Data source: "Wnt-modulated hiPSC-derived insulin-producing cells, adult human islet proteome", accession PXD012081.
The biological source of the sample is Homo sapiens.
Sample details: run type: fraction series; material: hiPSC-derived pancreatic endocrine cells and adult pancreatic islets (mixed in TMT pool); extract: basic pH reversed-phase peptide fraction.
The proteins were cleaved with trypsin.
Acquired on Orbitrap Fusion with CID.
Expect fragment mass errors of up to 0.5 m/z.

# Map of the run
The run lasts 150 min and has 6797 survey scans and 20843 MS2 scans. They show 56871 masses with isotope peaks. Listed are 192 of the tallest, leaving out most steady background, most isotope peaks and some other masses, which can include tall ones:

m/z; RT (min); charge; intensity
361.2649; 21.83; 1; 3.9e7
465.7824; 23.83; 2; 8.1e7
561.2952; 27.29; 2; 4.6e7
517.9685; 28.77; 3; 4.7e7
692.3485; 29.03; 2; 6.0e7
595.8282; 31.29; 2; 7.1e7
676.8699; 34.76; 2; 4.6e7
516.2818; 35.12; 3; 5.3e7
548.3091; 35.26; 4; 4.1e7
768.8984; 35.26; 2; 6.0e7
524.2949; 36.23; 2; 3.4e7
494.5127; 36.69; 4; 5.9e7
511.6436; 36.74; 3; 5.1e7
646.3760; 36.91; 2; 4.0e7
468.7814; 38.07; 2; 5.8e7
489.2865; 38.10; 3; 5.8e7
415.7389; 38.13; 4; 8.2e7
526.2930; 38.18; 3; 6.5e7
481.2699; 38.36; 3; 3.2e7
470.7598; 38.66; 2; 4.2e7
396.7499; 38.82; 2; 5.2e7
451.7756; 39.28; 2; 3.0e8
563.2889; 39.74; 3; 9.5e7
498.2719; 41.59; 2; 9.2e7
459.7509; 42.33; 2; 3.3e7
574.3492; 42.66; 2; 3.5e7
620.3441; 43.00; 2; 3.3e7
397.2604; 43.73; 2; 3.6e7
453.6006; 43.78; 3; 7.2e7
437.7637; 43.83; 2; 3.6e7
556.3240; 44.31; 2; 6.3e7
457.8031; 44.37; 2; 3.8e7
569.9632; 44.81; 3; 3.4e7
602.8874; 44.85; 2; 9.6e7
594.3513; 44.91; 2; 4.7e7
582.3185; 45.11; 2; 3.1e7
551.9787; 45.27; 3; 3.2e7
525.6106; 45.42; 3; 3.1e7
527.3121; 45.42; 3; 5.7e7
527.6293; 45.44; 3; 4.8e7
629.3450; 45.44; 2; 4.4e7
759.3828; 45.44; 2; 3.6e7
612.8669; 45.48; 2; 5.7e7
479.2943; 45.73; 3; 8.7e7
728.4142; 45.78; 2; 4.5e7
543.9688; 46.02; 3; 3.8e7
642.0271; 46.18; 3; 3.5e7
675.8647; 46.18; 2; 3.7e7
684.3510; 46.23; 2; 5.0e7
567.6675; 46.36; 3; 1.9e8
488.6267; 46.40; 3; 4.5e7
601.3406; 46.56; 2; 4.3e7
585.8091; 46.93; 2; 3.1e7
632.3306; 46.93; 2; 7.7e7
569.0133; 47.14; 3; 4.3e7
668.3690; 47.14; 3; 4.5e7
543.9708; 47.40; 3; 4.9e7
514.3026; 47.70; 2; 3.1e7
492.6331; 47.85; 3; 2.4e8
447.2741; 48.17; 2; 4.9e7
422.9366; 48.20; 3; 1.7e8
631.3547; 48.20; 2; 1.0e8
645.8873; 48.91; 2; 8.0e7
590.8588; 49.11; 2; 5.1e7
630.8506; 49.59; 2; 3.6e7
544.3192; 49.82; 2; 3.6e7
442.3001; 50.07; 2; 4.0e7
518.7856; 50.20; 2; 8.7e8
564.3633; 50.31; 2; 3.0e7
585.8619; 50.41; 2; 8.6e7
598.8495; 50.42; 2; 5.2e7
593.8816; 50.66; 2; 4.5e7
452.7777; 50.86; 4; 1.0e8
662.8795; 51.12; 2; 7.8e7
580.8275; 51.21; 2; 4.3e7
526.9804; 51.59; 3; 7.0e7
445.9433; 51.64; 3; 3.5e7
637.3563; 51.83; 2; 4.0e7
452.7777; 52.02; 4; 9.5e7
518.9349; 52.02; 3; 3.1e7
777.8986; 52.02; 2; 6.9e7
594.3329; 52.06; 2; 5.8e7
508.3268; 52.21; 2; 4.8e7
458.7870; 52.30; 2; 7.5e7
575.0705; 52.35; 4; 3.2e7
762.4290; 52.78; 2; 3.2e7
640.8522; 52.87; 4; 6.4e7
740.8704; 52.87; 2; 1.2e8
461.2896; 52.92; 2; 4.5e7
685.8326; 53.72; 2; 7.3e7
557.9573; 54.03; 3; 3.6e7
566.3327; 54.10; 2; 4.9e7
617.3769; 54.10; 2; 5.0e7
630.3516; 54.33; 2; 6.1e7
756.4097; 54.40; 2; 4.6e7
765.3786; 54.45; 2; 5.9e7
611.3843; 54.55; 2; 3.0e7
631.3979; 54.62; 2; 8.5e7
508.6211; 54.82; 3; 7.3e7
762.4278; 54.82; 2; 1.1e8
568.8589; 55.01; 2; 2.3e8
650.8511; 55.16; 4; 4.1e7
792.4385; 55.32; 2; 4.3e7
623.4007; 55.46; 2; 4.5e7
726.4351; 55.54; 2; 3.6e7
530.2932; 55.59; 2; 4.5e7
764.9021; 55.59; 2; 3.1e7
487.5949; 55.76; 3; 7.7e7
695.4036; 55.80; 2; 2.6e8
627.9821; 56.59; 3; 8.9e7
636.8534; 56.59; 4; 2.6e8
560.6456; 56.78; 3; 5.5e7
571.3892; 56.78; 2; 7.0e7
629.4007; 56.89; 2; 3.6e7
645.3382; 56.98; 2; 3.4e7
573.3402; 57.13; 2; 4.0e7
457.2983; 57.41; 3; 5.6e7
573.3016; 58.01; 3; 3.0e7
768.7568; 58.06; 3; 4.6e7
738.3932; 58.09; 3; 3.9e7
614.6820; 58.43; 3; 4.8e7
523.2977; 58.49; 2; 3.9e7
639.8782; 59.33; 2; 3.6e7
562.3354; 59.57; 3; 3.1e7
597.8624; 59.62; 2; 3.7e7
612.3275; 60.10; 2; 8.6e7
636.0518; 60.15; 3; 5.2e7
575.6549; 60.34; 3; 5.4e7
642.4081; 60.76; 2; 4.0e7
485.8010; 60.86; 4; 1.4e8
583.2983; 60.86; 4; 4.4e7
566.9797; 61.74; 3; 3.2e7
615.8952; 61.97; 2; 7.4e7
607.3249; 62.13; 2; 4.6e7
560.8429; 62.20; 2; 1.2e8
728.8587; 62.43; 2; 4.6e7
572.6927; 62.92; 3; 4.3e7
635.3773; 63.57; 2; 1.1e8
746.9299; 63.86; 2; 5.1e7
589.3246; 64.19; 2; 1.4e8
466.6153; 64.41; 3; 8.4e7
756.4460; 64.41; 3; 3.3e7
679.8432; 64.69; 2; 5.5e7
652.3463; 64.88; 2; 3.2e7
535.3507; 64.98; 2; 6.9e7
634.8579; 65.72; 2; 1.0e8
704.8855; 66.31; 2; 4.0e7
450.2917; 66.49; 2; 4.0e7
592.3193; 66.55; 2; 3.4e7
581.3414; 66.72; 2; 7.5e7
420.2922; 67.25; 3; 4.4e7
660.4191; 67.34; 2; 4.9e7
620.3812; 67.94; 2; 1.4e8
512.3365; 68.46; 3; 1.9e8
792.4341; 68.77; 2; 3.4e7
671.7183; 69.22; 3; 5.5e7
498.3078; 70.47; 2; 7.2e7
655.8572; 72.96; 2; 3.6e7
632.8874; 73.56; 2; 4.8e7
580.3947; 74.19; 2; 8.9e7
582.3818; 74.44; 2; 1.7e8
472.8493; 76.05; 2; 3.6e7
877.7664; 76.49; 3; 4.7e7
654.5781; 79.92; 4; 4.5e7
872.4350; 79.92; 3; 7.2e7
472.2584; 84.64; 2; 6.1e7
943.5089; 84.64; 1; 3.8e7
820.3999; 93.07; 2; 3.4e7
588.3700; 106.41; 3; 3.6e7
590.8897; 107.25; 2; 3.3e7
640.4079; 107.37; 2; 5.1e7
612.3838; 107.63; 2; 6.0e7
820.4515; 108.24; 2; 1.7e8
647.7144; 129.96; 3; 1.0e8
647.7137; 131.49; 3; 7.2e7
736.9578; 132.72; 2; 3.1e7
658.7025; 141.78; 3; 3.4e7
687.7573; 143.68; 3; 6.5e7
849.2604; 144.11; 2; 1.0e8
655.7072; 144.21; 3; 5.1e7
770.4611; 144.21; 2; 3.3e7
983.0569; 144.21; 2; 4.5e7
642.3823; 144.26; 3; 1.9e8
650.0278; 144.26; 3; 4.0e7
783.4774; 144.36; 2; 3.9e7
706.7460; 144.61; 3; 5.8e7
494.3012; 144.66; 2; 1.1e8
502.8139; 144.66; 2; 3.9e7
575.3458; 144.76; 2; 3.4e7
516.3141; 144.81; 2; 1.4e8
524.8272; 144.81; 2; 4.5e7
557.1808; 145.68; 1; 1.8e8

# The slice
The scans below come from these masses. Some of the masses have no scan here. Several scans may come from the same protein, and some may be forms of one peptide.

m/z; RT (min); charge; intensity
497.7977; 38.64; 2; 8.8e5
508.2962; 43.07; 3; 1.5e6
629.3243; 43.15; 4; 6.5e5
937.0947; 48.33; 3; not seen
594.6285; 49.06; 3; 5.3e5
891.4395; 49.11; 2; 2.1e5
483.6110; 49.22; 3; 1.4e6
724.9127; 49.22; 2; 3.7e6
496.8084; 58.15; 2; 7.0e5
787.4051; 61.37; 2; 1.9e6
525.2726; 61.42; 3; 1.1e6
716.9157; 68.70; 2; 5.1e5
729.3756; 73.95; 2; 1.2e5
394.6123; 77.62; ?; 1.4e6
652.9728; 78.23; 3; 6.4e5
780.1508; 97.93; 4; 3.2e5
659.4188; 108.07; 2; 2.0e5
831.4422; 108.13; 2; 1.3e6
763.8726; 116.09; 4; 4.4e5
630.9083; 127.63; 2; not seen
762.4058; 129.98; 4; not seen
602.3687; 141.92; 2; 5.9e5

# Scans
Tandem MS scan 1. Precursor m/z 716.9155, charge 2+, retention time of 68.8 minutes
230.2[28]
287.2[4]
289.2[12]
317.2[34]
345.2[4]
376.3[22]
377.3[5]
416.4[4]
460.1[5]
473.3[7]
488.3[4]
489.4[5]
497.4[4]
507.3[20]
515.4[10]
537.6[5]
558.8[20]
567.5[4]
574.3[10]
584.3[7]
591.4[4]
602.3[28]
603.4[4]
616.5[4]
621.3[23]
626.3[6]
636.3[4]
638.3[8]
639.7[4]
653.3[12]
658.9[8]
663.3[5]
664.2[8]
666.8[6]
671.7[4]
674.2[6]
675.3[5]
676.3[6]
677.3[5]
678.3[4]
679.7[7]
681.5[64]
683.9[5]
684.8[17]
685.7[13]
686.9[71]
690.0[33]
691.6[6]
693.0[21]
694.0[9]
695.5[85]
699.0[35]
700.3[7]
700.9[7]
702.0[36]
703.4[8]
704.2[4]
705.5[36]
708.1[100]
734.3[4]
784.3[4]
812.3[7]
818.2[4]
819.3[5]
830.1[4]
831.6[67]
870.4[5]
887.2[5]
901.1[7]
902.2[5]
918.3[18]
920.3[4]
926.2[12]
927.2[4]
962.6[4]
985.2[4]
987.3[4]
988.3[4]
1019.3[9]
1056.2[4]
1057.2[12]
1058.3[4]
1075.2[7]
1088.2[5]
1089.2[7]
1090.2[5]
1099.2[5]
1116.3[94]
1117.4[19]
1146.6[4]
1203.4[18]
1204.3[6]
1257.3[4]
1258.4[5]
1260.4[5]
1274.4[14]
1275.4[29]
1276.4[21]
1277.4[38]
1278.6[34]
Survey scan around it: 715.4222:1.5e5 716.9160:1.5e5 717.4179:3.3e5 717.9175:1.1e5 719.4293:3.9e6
Proposed sequence: [+229.1629]-SPTSPLNMK[+229.1629] (high)
Annotation: p-H2O²⁺ = 708.1 | y5 = 831.6 | b5-H2O = 681.5 | b1 = 317.2 | b4 = 602.3 | y3 = 621.3 | y1 = 376.3 | y2 = 507.3 | y8²⁺ = 558.8 | a1 = 289.2 | a4 = 574.3 | b3 = 515.4 | b4-H2O = 584.3 | y2-H2O = 489.4 | y1 13C = 377.3

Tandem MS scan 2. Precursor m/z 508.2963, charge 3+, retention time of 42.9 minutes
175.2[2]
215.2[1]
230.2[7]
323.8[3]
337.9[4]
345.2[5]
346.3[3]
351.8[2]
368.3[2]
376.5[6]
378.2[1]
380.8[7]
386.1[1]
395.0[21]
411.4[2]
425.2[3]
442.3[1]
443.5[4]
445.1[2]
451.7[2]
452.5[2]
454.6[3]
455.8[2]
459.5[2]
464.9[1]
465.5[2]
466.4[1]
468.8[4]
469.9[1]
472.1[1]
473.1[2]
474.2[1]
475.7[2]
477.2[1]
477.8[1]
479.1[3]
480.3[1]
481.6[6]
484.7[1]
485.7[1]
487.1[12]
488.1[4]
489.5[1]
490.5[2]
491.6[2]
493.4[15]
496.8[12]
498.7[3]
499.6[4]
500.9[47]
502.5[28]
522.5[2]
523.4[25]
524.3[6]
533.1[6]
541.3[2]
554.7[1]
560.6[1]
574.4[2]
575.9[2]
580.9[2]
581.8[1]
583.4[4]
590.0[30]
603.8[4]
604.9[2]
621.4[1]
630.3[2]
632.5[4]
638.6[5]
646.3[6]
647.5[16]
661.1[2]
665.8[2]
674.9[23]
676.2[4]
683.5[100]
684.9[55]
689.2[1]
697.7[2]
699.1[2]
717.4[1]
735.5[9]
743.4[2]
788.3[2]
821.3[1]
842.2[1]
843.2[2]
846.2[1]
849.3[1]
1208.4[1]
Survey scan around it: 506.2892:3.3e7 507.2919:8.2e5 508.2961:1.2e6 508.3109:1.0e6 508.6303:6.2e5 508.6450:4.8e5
Proposed sequence: [+229.1629]-DK[+229.1629]FSQNIGR (high)
Annotation: y8²⁺ or b6²⁺ = 590.0 | p-H2O³⁺ = 502.5 | b8²⁺ = 674.9 | y4²⁺ = 230.2 | b7²⁺ = 646.3 | y6²⁺ = 337.9 | b4²⁺ = 468.8 | y7²⁺ = 411.4 | b2²⁺ = 351.8

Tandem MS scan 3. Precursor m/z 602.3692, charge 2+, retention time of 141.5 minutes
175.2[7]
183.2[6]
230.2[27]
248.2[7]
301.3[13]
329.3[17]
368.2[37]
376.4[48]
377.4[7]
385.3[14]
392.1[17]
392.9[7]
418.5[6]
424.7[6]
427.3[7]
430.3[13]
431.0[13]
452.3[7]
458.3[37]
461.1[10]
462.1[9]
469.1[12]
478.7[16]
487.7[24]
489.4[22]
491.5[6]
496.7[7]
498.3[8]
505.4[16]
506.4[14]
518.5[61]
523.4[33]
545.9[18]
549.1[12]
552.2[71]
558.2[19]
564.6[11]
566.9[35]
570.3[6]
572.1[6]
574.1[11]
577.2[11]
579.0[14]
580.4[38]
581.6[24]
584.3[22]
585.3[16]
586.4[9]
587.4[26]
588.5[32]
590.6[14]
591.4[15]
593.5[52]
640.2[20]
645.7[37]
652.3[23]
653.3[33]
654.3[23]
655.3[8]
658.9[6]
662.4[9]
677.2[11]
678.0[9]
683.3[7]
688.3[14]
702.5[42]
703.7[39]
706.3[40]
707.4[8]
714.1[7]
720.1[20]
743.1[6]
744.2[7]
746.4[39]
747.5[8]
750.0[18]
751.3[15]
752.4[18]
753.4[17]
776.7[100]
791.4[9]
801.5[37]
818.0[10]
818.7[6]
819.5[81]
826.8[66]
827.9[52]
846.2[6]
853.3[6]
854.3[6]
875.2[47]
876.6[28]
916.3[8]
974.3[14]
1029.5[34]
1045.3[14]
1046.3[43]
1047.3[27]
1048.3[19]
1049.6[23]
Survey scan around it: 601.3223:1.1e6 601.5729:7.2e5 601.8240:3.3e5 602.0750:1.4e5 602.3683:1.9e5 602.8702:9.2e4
Proposed sequence: [+229.1629]-VEFTIPLR (high)
Annotation: b5 = 819.5 | p-H2O²⁺ = 593.5 | y7 = 875.2 | b4 = 706.3 | y6 = 746.4 | b2 = 458.3 | b7 = 1029.5 | b3-H2O = 587.4 | b1 = 329.3 | b4-H2O = 688.3 | y3 = 385.3 | a1 = 301.3 | a2 = 430.3 | a3 = 577.2 | y6 13C = 747.5 | y4 = 498.3 | b4 13C = 707.4 | b6 = 916.3 | y1 = 175.2

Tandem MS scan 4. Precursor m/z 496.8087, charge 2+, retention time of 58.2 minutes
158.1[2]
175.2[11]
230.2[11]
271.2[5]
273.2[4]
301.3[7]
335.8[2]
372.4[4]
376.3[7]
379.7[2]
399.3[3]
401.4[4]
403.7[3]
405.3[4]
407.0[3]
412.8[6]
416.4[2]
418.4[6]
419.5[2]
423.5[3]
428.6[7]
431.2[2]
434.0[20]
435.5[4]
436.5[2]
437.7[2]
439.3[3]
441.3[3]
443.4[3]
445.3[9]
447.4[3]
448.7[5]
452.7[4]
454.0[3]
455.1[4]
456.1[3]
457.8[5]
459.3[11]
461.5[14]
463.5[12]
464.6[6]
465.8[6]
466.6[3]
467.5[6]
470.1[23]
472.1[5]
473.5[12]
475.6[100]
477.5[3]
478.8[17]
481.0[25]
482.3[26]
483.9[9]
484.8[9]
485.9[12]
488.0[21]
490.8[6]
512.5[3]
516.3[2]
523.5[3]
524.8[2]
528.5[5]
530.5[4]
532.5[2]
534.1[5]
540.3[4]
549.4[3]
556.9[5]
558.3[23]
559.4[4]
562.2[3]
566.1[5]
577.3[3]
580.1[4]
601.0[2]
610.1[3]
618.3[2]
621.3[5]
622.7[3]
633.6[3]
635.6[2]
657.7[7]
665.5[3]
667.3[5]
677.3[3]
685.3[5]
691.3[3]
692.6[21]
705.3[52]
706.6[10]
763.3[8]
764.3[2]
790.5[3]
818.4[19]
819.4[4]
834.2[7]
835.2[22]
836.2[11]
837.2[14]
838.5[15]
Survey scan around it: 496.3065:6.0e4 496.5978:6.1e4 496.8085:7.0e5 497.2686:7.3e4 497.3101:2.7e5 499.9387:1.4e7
Proposed sequence: [+229.1629]-AASVFIR (high)
Annotation: b5 = 705.3 | b4 = 558.3 | y6 = 692.6 | p-H2O²⁺ = 488.0 | b6 = 818.4 | b3 = 459.3 | y1 = 175.2 | b1 = 301.3 | y5 = 621.3 | b2 = 372.4 | b4-H2O = 540.3 | b6 13C = 819.4 | a1 = 273.2 | b4 13C = 559.4 | b3-H2O = 441.3

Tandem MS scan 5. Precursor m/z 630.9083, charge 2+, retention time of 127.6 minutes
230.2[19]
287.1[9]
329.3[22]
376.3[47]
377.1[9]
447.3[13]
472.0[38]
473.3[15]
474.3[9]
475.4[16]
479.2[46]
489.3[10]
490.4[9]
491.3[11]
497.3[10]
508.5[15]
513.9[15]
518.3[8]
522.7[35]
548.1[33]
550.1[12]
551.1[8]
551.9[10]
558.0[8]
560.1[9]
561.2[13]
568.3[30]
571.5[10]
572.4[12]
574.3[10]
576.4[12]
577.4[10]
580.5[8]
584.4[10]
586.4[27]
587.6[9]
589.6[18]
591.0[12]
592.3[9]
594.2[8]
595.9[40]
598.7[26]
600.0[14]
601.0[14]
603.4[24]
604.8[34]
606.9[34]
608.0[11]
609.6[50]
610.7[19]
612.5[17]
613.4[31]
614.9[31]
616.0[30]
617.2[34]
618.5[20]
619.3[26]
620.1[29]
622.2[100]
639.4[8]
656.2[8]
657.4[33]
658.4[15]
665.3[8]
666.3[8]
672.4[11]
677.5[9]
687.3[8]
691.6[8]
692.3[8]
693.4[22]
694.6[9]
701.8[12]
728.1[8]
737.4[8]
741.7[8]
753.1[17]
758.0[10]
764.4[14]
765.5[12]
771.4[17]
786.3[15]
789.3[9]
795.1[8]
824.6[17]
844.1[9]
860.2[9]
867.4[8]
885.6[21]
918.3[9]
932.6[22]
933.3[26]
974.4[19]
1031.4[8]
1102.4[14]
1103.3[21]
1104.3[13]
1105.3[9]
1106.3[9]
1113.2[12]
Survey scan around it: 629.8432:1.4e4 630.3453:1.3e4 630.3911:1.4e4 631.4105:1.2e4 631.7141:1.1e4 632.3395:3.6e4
Proposed sequence: [+229.1629]-GPLAAFVK[+229.1629] (fairly high)
Annotation: y1 = 376.3 | b3-H2O = 479.2 | b4 = 568.3 | y4 = 693.4 | b7 = 885.6 | y7 = 974.4 | y2 = 475.4 | b6 = 786.3 | y5 = 764.4 | b3 = 497.3 | y1 13C = 377.1 | b1 = 287.1 | y4 13C = 694.6 | b5 = 639.4 | b7-H2O = 867.4

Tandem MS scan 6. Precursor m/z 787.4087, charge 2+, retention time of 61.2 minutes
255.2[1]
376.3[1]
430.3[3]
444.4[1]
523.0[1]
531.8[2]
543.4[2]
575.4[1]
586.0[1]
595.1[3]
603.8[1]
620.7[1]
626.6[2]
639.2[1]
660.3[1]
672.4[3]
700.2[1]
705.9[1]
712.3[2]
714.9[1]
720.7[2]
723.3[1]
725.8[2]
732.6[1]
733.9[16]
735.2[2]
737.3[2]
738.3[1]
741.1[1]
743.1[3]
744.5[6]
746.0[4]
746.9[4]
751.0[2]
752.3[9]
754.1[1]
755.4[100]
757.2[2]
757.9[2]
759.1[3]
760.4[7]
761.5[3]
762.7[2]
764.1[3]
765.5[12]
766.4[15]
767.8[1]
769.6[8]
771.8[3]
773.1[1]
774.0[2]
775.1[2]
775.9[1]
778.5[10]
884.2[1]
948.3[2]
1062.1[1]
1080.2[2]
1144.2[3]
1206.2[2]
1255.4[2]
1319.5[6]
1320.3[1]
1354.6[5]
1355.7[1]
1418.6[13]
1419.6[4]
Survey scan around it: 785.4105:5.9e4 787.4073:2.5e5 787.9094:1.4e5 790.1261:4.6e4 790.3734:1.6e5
Proposed sequence: [+229.1629]-TIVEM[+15.9949]ENSGLVH (high)
Annotation: y7 = 755.4 | b11 = 1418.6 | p-H2O²⁺ = 778.5 | b10 = 1319.5 | b11 13C = 1419.6 | b4 = 672.4 | b3 = 543.4 | y7-H2O = 737.3 | b10 13C = 1320.3

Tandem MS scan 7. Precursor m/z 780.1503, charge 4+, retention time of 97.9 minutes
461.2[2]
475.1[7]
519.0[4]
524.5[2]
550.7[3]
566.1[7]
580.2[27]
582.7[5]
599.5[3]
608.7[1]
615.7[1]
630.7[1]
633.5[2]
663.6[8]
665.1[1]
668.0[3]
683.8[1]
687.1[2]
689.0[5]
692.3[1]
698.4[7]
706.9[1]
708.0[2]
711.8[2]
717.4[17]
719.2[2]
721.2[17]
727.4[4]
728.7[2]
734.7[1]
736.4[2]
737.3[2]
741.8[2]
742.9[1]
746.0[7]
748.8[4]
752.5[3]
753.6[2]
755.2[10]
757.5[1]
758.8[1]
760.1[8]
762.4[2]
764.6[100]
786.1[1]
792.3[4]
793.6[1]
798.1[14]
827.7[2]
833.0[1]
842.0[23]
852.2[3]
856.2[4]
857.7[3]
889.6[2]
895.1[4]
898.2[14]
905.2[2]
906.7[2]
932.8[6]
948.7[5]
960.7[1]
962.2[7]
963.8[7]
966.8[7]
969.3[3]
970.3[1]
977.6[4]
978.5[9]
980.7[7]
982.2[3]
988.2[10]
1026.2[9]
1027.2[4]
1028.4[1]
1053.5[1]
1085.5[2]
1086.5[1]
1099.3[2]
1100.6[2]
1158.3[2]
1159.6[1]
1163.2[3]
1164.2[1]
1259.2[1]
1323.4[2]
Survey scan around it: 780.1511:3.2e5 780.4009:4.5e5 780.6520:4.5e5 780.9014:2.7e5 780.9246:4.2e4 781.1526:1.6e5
Proposed sequence: [+229.1629]-SNC[+57.0215]K[+229.1629]PIPANLQLC[+57.0215]HGIEYQNM[+15.9949]R (high)
Annotation: b6²⁺ = 580.2 | b11²⁺ = 842.0 | b15³⁺ = 717.4 | b9²⁺ = 721.2 | b17³⁺ = 798.1 | b12²⁺ = 898.2 | b16³⁺ = 755.2 | b13²⁺ = 978.5 | y8 = 1026.2 | y16²⁺ = 980.7 | y6 = 856.2 | y8 13C = 1027.2 | y5 = 727.4 | y18²⁺ = 1085.5

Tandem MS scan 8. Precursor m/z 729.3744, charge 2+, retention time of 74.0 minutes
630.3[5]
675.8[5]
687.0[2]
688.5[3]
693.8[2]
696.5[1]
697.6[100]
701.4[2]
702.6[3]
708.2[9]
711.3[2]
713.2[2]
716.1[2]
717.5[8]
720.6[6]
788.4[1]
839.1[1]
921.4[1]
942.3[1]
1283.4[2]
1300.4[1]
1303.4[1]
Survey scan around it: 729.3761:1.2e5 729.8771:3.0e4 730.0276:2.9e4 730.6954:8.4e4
Proposed sequence: [+229.1629]-TMM[+15.9949]AQIFSQR (very low) or [+229.1629]-TM[+15.9949]MAQIFSQR (very low)
Same sequence; the site is what is uncertain.
Annotation, assuming the first: p-H2O²⁺ = 720.6 | b6 = 921.4

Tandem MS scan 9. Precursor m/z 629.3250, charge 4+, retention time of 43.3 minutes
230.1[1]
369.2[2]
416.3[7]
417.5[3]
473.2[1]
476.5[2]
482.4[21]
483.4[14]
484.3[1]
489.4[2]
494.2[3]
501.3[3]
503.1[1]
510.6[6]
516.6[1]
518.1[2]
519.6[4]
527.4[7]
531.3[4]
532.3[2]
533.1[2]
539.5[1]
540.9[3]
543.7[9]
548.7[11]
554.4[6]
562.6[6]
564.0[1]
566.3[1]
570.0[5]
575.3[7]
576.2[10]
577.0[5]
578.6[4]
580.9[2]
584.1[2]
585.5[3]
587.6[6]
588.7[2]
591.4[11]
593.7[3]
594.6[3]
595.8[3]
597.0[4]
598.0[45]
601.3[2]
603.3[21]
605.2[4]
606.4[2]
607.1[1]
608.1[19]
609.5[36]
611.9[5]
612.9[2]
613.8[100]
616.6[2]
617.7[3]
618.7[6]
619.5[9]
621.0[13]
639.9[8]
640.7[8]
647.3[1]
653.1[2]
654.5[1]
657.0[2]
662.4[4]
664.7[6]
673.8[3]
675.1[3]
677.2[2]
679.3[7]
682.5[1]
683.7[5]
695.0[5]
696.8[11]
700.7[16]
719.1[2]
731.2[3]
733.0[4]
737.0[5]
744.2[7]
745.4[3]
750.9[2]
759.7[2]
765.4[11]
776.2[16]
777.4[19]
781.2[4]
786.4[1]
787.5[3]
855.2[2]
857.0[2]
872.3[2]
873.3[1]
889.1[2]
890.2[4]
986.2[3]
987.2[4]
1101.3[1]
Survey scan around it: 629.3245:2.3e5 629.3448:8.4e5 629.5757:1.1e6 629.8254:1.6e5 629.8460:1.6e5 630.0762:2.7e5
Proposed sequence: [+229.1629]-ANM[+15.9949]DK[+229.1629]DELHNQNVDLQR (fairly high)
Annotation: y13³⁺ = 613.8 | y15³⁺ or b14³⁺ = 700.7 | b8²⁺ = 696.8 | b9²⁺ = 765.4 | b11³⁺ = 591.4 | y3 = 416.3 | y4 = 531.3 | y7 = 872.3 | b4 = 677.2 | y4 13C = 532.3 | y7 13C = 873.3

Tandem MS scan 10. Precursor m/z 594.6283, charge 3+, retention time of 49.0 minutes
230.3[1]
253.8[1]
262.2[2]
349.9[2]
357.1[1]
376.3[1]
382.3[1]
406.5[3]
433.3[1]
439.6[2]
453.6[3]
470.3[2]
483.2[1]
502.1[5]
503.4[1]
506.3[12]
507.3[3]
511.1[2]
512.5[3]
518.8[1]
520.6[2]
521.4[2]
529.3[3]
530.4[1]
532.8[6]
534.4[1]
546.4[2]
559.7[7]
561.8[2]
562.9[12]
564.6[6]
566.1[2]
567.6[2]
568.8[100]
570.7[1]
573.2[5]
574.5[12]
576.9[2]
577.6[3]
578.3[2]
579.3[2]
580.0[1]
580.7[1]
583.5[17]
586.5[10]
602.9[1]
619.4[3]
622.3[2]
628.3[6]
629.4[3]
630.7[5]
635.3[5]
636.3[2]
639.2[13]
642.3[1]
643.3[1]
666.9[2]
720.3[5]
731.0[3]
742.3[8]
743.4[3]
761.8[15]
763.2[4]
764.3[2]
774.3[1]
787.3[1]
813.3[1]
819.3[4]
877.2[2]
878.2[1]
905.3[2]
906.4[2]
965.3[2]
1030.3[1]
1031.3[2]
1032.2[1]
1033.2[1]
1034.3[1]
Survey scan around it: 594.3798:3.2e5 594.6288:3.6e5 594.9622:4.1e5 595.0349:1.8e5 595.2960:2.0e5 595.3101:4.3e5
Proposed sequence: [+229.1629]-ADIVNYNQEPM[+15.9949]SR (high)
Annotation: y9-H2O²⁺ = 568.8 | b9²⁺ = 639.2 | y4 = 506.3 | b8²⁺ = 574.5 | b5 = 742.3 | b4 = 628.3 | y5 = 635.3 | y6 = 763.2 | y4 13C = 507.3 | b3 = 529.3 | b5 13C = 743.4 | b4 13C = 629.4 | y2 = 262.2 | y8²⁺ = 520.6 | y6 13C = 764.3 | y5 13C = 636.3 | b3 13C = 530.4

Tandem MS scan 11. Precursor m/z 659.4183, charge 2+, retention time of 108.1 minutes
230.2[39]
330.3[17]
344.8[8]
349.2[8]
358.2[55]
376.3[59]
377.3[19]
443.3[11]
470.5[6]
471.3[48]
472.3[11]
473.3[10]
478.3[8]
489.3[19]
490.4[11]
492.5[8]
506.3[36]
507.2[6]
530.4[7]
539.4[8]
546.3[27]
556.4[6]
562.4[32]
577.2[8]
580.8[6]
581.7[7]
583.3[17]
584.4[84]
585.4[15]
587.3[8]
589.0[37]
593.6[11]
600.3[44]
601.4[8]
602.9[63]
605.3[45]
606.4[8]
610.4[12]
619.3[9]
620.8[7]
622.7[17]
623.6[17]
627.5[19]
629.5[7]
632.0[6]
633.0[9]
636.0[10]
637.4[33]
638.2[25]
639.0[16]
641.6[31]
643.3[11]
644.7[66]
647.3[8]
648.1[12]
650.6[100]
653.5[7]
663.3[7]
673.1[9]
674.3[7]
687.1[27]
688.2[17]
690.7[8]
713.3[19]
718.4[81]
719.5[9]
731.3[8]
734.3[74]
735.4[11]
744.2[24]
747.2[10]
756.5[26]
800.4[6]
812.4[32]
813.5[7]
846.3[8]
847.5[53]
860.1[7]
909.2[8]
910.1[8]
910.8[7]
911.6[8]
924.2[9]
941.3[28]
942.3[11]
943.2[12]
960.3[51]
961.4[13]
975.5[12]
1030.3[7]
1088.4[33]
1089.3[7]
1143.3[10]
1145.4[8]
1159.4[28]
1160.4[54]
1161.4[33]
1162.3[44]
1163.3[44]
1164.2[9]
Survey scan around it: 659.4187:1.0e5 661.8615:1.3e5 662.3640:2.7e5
Proposed sequence: [+229.1629]-QLLATWK[+229.1629] (high)
Annotation: p-H2O²⁺ = 650.6 | b3 = 584.4 | y4 = 734.3 | y1 = 376.3 | b1 = 358.2 | y5 = 847.5 | b2 = 471.3 | b4-H2O = 637.4 | y2 = 562.4 | b5 = 756.5 | y1 13C = 377.3 | b3 13C = 585.4 | a2 = 443.3 | y4 13C = 735.4 | b2 13C = 472.3 | y3 = 663.3 | a3 = 556.4

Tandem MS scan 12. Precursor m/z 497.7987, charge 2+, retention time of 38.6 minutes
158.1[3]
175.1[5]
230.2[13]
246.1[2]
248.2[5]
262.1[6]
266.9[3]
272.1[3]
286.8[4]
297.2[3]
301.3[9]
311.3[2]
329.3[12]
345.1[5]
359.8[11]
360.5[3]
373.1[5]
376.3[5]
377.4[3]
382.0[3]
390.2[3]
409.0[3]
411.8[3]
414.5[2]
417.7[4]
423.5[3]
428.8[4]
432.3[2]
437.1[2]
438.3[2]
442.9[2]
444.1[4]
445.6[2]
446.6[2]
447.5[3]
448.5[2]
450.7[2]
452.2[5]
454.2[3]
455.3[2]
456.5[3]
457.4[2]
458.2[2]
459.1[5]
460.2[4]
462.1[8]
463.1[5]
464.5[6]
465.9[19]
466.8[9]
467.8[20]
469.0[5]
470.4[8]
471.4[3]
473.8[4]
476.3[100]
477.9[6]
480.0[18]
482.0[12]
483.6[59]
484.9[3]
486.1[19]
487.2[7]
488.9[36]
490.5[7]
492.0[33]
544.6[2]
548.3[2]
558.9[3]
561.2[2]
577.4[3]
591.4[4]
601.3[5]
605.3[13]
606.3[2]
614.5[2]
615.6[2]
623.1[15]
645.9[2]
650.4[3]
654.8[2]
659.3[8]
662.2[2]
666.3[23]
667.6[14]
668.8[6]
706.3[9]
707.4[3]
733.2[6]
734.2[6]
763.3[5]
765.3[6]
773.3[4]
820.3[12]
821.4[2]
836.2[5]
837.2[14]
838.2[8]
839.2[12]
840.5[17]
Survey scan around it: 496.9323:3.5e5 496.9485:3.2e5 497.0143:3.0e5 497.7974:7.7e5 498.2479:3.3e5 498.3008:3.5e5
Proposed sequence: [+229.1629]-VYITGGR (fairly high)
Annotation: p-H2O²⁺ = 488.9 | b2 = 492.0 | y6 = 666.3 | y5-NH3 = 486.1 | b3 = 605.3 | b1 = 329.3 | b6 = 820.3 | b4 = 706.3 | a1 = 301.3 | y5-NH3 13C = 487.2 | b5 = 763.3 | y1 = 175.1 | b4 13C = 707.4 | y4 = 390.2 | a3 = 577.4 | b6 13C = 821.4 | b3 13C = 606.3

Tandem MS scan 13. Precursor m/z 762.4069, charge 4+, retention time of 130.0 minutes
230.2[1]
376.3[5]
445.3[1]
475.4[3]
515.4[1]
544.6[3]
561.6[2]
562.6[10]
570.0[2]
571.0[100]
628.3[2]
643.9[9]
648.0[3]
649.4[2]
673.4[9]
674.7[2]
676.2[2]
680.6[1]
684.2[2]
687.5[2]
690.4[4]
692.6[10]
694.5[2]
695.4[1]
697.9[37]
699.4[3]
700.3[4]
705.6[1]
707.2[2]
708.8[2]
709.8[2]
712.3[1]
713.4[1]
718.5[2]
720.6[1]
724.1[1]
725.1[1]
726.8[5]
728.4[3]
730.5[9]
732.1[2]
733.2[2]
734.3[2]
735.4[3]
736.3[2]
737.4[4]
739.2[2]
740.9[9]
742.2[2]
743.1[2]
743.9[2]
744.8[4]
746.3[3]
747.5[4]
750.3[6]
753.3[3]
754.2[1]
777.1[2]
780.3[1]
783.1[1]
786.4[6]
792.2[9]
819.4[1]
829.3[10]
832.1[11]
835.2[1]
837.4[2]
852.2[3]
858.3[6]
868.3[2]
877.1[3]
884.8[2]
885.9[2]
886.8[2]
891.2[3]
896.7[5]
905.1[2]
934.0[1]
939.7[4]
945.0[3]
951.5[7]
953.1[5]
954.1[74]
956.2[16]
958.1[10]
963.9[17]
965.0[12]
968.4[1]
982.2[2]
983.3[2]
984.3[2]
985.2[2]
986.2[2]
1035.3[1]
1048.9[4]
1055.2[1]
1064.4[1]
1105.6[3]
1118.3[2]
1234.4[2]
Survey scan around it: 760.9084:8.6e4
Proposed sequence: [+229.1629]-SQVEPADYK[+229.1629]ADEDPALFQSVK[+229.1629] with a sodium ion in place of a proton (+21.982 Da) (unlocalised) (fairly high)
Annotation: y14³⁺ = 697.9 | b11²⁺ = 832.1 | y3 = 562.6 | b4 = 673.4 | y17³⁺ = 792.2 | y1 = 376.3 | b12²⁺ = 896.7 | y4 = 690.4 | y2 = 475.4 | b16²⁺ = 1105.6

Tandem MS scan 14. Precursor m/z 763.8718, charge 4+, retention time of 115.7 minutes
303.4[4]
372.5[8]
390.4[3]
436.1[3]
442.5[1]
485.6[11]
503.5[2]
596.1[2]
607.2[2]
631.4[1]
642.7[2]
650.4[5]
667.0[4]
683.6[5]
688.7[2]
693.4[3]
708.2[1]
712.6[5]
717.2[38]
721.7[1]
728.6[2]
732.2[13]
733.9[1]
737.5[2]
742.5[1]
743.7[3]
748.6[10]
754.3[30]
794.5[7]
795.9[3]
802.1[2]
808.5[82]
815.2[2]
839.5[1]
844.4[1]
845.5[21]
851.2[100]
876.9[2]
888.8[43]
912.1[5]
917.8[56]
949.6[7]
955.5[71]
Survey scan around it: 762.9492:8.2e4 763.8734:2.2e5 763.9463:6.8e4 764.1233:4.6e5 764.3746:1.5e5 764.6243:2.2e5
Proposed sequence: [+42.0106]-M[+15.9949]LSLQYPDVYRDETAVQDYHGHK[+229.1629] (high)
Annotation: y19³⁺ = 851.2 | y18³⁺ = 808.5 | y22³⁺ = 955.5 | y21³⁺ = 917.8 | y20³⁺ = 888.8 | y11-H2O²⁺ = 748.6 | b3-H2O = 372.5 | b6 = 794.5 | y14³⁺ = 650.4 | b2 = 303.4 | b3 = 390.4 | y5²⁺ = 436.1 | y9²⁺ = 642.7 | b4 = 503.5 | y8²⁺ = 607.2 | y12²⁺ = 815.2

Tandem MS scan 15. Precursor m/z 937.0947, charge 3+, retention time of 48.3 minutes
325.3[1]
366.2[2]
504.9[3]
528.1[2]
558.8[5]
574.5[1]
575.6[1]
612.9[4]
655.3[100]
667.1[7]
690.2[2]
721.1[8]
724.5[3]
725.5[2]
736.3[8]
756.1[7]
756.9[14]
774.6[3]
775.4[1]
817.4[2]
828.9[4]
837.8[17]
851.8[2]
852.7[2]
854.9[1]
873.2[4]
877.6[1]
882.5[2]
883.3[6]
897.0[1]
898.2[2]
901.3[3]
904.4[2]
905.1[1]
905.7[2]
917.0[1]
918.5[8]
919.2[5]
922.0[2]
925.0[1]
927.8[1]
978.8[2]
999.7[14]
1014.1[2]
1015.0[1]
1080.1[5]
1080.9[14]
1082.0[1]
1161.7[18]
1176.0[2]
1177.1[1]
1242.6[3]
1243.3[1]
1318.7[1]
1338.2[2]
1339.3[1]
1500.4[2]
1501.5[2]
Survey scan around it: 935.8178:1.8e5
Proposed sequence: no peptide assigned

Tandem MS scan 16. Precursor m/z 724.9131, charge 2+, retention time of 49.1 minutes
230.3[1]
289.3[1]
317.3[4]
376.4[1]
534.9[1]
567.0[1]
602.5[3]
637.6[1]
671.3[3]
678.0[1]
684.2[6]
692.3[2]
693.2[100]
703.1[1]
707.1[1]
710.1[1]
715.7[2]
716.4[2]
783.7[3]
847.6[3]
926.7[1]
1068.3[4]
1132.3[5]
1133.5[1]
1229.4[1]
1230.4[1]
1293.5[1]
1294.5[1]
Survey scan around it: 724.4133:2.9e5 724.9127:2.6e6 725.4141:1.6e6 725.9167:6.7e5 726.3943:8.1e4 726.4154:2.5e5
Relative to scan 1, the neutral mass is about 16.00 Da heavier. Shared peaks include that scan's b1 and b4. Shifted by that mass: that scan's y3 to 637.6, y5 to 847.6.
Proposed sequence: [+229.1629]-SPTSPLNM[+15.9949]K[+229.1629] (fairly high)
Annotation: b1 = 317.3 | b4 = 602.5 | y5 = 847.6 | b7 = 926.7 | y3 = 637.6

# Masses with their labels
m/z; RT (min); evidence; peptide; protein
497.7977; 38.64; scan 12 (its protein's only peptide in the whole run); [+229.1629]-VYITGGR; ENC1 (rests on one peptide)
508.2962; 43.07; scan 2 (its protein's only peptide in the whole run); [+229.1629]-DK[+229.1629]FSQNIGR; MRGBP (rests on one peptide)
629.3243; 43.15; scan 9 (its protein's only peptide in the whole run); [+229.1629]-ANM[+15.9949]DK[+229.1629]DELHNQNVDLQR; DIXDC1 (rests on one peptide)
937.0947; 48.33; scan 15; no label; -
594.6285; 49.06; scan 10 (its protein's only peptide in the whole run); [+229.1629]-ADIVNYNQEPM[+15.9949]SR; RAB28 (rests on one peptide)
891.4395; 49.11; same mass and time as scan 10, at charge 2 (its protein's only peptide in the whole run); [+229.1629]-ADIVNYNQEPM[+15.9949]SR; RAB28 (rests on one peptide)
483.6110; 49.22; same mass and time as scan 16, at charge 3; [+229.1629]-SPTSPLNM[+15.9949]K[+229.1629]; SMARCA1
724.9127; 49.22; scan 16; [+229.1629]-SPTSPLNM[+15.9949]K[+229.1629]; SMARCA1
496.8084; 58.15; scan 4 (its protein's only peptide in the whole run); [+229.1629]-AASVFIR; ADGRV1 (rests on one peptide)
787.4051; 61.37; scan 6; [+229.1629]-TIVEM[+15.9949]ENSGLVH; CUL3
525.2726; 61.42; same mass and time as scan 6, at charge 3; [+229.1629]-TIVEM[+15.9949]ENSGLVH; CUL3
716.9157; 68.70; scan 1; [+229.1629]-SPTSPLNMK[+229.1629]; SMARCA1
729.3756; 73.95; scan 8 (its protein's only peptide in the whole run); [+229.1629]-TMM[+15.9949]AQIFSQR (only a guess); EIF2AK4, if the peptide is right (rests on one peptide)
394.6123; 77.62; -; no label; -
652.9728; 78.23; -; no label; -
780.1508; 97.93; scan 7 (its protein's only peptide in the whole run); [+229.1629]-SNC[+57.0215]K[+229.1629]PIPANLQLC[+57.0215]HGIEYQNM[+15.9949]R; SFRP2 (rests on one peptide)
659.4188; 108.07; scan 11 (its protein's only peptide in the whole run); [+229.1629]-QLLATWK[+229.1629]; PAXIP1 (rests on one peptide)
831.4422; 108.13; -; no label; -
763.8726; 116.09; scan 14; [+42.0106]-M[+15.9949]LSLQYPDVYRDETAVQDYHGHK[+229.1629]; PREP
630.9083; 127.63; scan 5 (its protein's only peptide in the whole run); [+229.1629]-GPLAAFVK[+229.1629]; HPS1 (rests on one peptide)
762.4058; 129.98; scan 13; [+229.1629]-SQVEPADYK[+229.1629]ADEDPALFQSVK[+229.1629] with a sodium ion in place of a proton (+21.982 Da); the site is not settled; PITPNB
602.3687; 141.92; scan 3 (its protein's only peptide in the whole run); [+229.1629]-VEFTIPLR; DPY19L3 (rests on one peptide)